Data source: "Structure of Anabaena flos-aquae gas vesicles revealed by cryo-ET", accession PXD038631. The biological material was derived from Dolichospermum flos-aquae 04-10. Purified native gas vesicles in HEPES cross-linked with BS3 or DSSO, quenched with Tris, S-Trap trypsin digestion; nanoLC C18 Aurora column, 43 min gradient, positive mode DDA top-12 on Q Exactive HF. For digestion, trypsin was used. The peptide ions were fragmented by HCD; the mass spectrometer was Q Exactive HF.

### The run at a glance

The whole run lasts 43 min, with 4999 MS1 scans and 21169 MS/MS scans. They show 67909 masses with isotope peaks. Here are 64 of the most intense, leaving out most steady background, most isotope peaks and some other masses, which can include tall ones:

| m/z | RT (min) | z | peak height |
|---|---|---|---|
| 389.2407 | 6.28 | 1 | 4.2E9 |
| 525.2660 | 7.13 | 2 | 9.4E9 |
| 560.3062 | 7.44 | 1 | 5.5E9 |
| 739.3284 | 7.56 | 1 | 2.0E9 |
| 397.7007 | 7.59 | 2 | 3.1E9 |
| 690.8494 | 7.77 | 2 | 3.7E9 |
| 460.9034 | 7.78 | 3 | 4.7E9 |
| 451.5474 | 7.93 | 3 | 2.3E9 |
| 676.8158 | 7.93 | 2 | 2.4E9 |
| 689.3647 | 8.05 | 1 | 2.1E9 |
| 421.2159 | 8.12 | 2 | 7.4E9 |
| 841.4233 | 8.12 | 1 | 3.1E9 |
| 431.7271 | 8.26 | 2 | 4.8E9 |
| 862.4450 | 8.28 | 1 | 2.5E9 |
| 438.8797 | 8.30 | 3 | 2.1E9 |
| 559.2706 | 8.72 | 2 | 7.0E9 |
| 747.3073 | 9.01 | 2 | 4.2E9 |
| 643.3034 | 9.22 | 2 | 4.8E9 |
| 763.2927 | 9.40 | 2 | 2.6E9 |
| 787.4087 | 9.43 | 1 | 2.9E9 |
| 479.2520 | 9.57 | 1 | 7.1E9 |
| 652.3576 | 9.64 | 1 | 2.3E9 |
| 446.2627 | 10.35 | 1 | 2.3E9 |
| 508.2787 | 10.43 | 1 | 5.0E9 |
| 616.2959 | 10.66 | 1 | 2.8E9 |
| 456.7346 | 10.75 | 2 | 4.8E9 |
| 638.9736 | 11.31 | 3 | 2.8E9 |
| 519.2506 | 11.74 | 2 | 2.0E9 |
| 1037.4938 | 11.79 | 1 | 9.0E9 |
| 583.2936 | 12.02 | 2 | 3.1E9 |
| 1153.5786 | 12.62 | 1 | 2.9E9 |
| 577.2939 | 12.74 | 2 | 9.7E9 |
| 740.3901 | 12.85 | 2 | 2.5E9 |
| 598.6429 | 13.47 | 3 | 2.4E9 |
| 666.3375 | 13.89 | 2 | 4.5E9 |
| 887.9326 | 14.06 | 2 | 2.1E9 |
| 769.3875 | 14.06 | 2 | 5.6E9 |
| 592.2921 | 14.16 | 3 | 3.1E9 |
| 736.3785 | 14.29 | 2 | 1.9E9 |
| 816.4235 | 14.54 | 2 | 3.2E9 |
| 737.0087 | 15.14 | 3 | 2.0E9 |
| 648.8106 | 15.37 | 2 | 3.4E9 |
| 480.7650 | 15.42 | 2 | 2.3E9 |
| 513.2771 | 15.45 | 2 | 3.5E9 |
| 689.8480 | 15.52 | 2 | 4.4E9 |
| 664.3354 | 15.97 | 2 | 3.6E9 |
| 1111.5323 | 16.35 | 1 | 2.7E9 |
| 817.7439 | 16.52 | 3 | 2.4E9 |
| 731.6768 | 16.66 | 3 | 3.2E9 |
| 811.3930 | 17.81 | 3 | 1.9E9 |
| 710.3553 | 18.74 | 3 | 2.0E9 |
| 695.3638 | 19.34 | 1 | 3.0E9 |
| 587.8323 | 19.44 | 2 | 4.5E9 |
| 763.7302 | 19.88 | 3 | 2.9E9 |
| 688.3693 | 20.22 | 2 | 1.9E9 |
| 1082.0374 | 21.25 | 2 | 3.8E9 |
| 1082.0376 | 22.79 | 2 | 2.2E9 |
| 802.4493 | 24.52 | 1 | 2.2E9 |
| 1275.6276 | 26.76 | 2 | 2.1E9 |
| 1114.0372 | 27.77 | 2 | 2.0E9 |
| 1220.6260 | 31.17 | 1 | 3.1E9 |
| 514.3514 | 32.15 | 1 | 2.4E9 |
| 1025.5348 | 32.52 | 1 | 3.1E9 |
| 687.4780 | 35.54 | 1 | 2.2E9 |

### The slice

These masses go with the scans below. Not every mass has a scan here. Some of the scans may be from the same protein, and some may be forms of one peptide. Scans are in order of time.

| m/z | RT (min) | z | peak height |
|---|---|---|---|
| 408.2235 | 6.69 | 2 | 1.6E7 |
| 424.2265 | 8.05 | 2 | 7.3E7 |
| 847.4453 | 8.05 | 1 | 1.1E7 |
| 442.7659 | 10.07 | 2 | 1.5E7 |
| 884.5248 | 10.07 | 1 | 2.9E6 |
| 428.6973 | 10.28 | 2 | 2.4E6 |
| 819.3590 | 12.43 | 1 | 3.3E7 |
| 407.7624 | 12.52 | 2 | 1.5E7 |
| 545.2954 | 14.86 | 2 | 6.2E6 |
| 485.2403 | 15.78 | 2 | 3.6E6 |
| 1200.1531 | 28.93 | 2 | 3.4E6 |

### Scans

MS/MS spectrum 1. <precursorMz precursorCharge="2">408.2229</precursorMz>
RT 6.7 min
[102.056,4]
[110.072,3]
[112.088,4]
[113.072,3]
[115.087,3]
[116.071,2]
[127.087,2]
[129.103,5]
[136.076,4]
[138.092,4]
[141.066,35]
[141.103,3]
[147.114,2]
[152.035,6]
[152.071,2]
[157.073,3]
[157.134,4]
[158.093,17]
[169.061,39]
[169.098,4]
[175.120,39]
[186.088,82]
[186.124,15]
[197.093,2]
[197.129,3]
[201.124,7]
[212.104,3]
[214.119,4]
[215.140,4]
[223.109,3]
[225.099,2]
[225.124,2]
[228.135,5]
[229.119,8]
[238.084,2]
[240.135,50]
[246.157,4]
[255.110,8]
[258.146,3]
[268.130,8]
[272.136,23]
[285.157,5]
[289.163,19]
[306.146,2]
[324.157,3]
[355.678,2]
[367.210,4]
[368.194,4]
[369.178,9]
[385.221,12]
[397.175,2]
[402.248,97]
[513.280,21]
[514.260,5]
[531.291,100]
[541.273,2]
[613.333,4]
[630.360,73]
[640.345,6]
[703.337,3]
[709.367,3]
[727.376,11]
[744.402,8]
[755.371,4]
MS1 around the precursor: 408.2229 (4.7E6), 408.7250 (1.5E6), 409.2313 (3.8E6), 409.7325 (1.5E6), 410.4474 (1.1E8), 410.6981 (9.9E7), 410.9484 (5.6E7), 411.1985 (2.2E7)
Peak labels: 175.120 y1 +R | 289.163 y2 +N | 402.248 y3 +L | 531.291 y4 +E | 630.360 y5 +V | 744.402 y6 +N | 186.088 b2 +AN | 285.157 b3 +V | 272.136 y2-NH3 | 385.221 y3-NH3 | 513.280 y4-H2O | 514.260 y4-NH3 | 613.333 y5-NH3 | 727.376 y6-NH3 | 169.061 b2-NH3 | 268.130 b3-NH3 | 397.175 b4-NH3 | 158.093 a2 | 186.124 internal-NV-CO | 201.124 internal-VE-CO | 214.119 internal-NV | 228.135 internal-LN | 229.119 internal-VE | 102.056 imm(E) | 112.088 imm(R-NH3)
Top candidate: ANVELNR - 0.99
From: 50S ribosomal protein L20 (rplT, A0ACC7SA96)

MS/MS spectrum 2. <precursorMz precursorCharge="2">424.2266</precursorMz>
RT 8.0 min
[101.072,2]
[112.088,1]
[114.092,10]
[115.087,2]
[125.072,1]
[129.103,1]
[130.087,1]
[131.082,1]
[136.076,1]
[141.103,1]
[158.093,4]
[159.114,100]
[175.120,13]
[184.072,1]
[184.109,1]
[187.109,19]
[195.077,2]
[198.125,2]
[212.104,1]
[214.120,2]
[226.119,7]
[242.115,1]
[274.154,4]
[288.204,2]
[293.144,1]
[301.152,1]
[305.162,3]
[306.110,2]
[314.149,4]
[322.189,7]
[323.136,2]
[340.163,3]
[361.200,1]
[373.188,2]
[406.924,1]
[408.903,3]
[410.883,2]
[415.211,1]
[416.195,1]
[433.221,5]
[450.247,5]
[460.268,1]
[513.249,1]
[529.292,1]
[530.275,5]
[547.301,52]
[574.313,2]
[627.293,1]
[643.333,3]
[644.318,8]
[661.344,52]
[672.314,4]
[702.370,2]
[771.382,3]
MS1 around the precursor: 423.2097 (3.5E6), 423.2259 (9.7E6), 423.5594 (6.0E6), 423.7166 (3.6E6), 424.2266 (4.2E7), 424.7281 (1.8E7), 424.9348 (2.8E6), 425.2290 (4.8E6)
Peak labels: 175.120 y1 +R | 322.189 y2 +F | 450.247 y3 +Q | 547.301 y4 +P | 274.154 y4 2+ | 661.344 y5 +N | 187.109 b2 +SV | 301.152 b3 +N | 158.093 y1-NH3 | 305.162 y2-NH3 | 433.221 y3-NH3 | 529.292 y4-H2O | 530.275 y4-NH3 | 644.318 y5-NH3 | 159.114 a2 | 184.109 internal-NP-CO | 198.125 internal-PQ-CO | 212.104 internal-NP | 214.120 internal-VN | 226.119 internal-PQ | 340.163 internal-NPQ | 373.188 internal-PQF | 101.072 imm(Q) | 112.088 imm(R-NH3)
Top candidate: SVNPQFR - 0.99
From: Gas vesicle protein GvpN (gvpN, A0ACC7S0R0)

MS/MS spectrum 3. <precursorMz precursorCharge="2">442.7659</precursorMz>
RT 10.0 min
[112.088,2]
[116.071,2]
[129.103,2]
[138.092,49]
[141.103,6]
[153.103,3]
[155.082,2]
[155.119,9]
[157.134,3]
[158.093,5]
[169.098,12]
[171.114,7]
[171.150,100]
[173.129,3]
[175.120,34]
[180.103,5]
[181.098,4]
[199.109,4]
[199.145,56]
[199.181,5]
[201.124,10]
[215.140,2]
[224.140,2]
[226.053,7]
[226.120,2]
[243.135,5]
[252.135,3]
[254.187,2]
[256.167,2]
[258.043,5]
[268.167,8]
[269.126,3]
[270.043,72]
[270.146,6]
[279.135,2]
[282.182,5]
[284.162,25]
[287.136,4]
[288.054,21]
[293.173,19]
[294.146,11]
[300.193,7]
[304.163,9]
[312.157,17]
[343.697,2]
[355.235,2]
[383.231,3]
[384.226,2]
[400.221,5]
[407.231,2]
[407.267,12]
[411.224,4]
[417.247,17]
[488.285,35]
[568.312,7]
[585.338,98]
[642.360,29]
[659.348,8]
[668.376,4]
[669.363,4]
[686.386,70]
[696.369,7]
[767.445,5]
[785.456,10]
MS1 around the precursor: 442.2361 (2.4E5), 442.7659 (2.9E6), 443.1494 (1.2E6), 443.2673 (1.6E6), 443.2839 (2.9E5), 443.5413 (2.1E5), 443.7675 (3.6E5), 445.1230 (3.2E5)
Peak labels: 175.120 y1 +R | 304.163 y2 +E | 417.247 y3 +I | 488.285 y4 +A | 585.338 y5 +P | 293.173 y5 2+ | 686.386 y6 +T | 343.697 y6 2+ | 785.456 y7 +V | 199.145 b2 +VV | 300.193 b3 +T | 158.093 y1-NH3 | 287.136 y2-NH3 | 400.221 y3-NH3 | 568.312 y5-NH3 | 668.376 y6-H2O | 669.363 y6-NH3 | 767.445 y7-H2O | 384.226 y7-H2O 2+ | 282.182 b3-H2O | 171.150 a2 | 141.103 internal-PA-CO | 169.098 internal-PA | 171.114 internal-TP-CO | 173.129 internal-VT-CO | 181.098 internal-TP-H2O | 199.109 internal-TP | 201.124 internal-VT | 215.140 internal-IE-CO | 243.135 internal-IE | 252.135 internal-TPA-H2O | 270.146 internal-TPA | 383.231 internal-TPAI | 411.224 internal-PAIE | 112.088 imm(R-NH3)
Top candidate: VVTPAIER - 0.99
From: Gas vesicle protein GvpN (gvpN, A0ACC7S0R0)

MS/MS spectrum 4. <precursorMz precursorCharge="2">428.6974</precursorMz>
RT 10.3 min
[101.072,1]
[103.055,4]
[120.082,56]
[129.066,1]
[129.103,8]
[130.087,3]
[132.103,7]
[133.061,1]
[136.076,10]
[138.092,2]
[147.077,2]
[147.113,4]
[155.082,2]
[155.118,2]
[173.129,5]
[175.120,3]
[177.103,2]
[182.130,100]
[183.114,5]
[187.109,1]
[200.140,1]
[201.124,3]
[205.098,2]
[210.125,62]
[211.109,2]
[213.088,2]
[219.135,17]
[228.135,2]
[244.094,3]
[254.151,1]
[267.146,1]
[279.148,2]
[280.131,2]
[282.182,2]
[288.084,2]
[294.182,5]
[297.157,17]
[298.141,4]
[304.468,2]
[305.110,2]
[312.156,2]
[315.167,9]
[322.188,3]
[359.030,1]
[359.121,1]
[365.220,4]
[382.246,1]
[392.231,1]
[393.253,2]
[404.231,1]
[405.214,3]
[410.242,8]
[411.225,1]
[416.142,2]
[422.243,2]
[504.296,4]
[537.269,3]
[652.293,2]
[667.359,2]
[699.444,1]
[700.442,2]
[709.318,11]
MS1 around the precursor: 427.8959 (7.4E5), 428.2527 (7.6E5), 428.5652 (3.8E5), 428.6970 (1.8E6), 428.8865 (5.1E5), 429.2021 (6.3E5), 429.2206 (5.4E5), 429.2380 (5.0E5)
Peak labels: 147.113 y1 +K | 294.182 y2 +F | 422.243 y3 +Q | 537.269 y4 +D | 652.293 y5 +D | 709.318 y6 +G | 205.098 b2 +FG | 129.103 y1-H2O | 130.087 y1-NH3 | 404.231 y3-H2O | 405.214 y3-NH3 | 177.103 a2 | 288.084 internal-GDD | 359.121 internal-DDQ | 416.142 internal-GDDQ | 101.072 imm(Q) | 120.082 imm(F)
Top candidate: FGDDQFK - 0.95
From: Gas vesicle protein GvpN (gvpN, A0ACC7S0R0)

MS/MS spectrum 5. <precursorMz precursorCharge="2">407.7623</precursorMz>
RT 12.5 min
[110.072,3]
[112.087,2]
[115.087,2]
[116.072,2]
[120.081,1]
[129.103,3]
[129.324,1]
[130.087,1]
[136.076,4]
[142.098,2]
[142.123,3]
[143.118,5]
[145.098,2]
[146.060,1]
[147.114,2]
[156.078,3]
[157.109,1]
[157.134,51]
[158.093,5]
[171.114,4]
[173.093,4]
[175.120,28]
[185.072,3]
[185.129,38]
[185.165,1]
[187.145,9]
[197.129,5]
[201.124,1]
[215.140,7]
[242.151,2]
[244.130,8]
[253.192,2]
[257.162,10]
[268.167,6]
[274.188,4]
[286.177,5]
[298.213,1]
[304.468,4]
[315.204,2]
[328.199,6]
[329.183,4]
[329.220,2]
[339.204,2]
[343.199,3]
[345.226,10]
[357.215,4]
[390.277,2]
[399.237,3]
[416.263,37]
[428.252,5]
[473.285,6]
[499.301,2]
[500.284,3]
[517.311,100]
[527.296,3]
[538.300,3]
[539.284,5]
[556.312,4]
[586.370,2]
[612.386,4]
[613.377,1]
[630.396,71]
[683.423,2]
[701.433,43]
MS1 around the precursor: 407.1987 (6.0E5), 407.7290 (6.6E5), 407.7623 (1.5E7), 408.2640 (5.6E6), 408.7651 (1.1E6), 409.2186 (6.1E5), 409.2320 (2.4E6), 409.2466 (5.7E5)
Peak labels: 175.120 y1 +R | 274.188 y2 +V | 345.226 y3 +A | 416.263 y4 +A | 517.311 y5 +T | 630.396 y6 +I | 701.433 y7 +A | 185.129 b2 +LA | 298.213 b3 +I | 157.109 y1-H2O | 158.093 y1-NH3 | 257.162 y2-NH3 | 328.199 y3-NH3 | 399.237 y4-NH3 | 499.301 y5-H2O | 500.284 y5-NH3 | 612.386 y6-H2O | 683.423 y7-H2O | 157.134 a2 | 143.118 internal-AV-CO | 145.098 internal-TA-CO | 171.114 internal-AV | 173.093 internal-TA | 187.145 internal-IT-CO | 197.129 internal-IT-H2O | 215.140 internal-IT | 242.151 internal-AAV | 244.130 internal-TAA | 268.167 internal-AIT-H2O | 286.177 internal-AIT | 343.199 internal-TAAV | 357.215 internal-AITA | 112.087 imm(R-NH3)
Top candidate: LAITAAVR - 0.99
From: Fructose-bisphosphate aldolase class II (fba, A0ACC7S7B7)

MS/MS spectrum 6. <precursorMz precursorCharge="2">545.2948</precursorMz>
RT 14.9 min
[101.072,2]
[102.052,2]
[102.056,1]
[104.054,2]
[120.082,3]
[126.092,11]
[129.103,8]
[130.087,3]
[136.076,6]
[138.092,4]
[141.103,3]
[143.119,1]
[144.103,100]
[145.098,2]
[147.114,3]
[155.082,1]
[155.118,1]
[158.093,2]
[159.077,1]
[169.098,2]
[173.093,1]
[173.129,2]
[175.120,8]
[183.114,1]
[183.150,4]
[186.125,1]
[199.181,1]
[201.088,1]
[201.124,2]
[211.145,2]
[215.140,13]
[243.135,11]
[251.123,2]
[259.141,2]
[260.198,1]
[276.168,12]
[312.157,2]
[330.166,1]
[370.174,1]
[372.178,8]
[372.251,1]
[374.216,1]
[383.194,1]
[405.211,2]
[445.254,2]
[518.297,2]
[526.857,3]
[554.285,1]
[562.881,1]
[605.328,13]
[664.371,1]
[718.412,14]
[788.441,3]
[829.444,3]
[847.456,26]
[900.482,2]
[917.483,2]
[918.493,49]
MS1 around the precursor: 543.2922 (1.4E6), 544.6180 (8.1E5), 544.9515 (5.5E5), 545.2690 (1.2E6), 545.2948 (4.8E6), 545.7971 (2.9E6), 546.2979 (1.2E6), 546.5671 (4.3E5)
Peak labels: 175.120 y1 +R | 276.168 y2 +T | 518.297 y4 +EL | 605.328 y5 +S | 718.412 y6 +I | 847.456 y7 +E | 158.093 y1-NH3 | 259.141 y2-NH3 | 829.444 y7-H2O | 312.157 internal-EIS-H2O | 330.166 internal-EIS | 102.056 imm(E)
Top candidate: KNEISELTR - 0.90

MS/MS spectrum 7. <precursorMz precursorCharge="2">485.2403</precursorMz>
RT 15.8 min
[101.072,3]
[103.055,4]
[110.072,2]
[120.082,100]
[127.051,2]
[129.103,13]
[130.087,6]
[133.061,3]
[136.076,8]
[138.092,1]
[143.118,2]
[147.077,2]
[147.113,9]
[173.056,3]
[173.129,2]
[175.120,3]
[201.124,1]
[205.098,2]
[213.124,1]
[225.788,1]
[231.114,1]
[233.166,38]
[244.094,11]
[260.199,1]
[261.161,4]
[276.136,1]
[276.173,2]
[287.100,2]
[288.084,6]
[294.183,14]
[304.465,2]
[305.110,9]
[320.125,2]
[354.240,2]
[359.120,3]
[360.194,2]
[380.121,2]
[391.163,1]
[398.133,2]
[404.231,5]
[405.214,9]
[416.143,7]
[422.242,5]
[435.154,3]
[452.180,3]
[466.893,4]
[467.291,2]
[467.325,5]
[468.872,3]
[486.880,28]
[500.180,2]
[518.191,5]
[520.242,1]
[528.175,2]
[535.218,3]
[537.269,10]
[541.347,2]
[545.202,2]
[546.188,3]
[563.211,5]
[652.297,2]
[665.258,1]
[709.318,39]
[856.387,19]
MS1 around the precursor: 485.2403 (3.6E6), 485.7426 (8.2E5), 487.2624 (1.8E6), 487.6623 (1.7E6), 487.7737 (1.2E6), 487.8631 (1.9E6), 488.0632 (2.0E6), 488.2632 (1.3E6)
Against scan 4, this peptide measures about 113.09 Da heavier. Shared peaks include that scan's y1, y2, y3, y4, y5 and y6.
Peak labels: 147.113 y1 +K | 294.183 y2 +F | 422.242 y3 +Q | 537.269 y4 +D | 652.297 y5 +D | 709.318 y6 +G | 856.387 y7 +F | 261.161 b2 +LF | 129.103 y1-H2O | 130.087 y1-NH3 | 276.173 y2-H2O | 404.231 y3-H2O | 405.214 y3-NH3 | 520.242 y4-NH3 | 233.166 a2 | 173.056 internal-GD | 205.098 internal-FG | 244.094 internal-DQ | 276.136 internal-QF | 288.084 internal-GDD | 320.125 internal-FGD | 359.120 internal-DDQ | 391.163 internal-DQF | 416.143 internal-GDDQ | 435.154 internal-FGDD | 101.072 imm(Q) | 120.082 imm(F)
Top candidate: LFGDDQFK - 0.99
From: Gas vesicle protein GvpN (gvpN, A0ACC7S0R0)

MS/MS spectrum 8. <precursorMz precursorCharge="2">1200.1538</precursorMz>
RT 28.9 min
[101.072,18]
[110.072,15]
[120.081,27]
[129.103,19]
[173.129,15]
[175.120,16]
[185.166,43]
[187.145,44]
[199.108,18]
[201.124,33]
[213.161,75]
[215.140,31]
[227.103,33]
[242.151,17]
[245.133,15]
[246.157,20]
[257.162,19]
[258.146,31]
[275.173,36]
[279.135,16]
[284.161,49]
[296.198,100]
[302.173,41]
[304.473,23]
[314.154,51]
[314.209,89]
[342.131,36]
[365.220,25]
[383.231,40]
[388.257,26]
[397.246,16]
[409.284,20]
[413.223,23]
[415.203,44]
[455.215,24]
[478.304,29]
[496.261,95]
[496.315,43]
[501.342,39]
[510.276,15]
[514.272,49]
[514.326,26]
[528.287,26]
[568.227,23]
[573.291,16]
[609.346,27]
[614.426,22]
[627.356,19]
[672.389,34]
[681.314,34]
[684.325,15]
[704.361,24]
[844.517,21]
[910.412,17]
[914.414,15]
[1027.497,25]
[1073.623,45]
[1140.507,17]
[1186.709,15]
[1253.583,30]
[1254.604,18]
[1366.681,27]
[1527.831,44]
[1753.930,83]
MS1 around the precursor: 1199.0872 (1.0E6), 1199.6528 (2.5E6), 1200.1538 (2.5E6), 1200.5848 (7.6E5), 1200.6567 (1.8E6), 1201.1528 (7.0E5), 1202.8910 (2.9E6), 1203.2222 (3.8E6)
Peak labels: 275.173 y2 +QK | 388.257 y3 +I | 501.342 y4 +L | 614.426 y5 +I | 844.517 y7 +TE | 1073.623 y9 +TQ | 1186.709 y10 +I | 1527.831 y13 +PDE | 1753.930 y15 +PE | 213.161 b2 +LV | 314.209 b3 +T | 514.326 b5 +IS | 129.103 y1-H2O | 257.162 y2-H2O | 258.146 y2-NH3 | 296.198 b3-H2O | 409.284 b4-H2O | 496.315 b5-H2O | 627.356 b6-H2O | 185.166 a2 | 284.161 internal-TIS-H2O | 302.173 internal-TIS | 342.131 internal-EPD | 455.215 internal-PDEI | 568.227 internal-PEPDE | 681.314 internal-PEPDEI | 684.325 internal-PDEITQ | 101.072 imm(Q)
Top candidate: LVTISMPEPDEITQTEILIQK as its M+1 isotope - 0.99
From: Gas vesicle protein GvpN (gvpN, A0ACC7S0R0)

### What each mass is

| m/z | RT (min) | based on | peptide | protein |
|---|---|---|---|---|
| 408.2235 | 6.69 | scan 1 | ANVELNR | rplT |
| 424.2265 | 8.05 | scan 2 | SVNPQFR | gvpN |
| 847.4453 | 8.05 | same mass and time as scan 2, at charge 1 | SVNPQFR | gvpN |
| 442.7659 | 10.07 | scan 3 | VVTPAIER | gvpN |
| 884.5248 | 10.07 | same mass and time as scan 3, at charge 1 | VVTPAIER | gvpN |
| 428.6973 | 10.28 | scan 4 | FGDDQFK | gvpN |
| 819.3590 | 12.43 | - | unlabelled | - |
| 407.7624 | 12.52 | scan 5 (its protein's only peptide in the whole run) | LAITAAVR | fba (rests on one peptide) |
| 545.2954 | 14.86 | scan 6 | KNEISELTR | - |
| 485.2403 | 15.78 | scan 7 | LFGDDQFK | gvpN |
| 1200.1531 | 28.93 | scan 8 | LVTISMPEPDEITQTEILIQK as its M+1 isotope | gvpN |

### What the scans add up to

- Scans 2, 3, 4, 7 and 8: 5 peptides of Gas vesicle protein GvpN (gvpN, A0ACC7S0R0). These scans cover residues 21-28, 71-78, 166-172 and 196-216 of its 335 residues.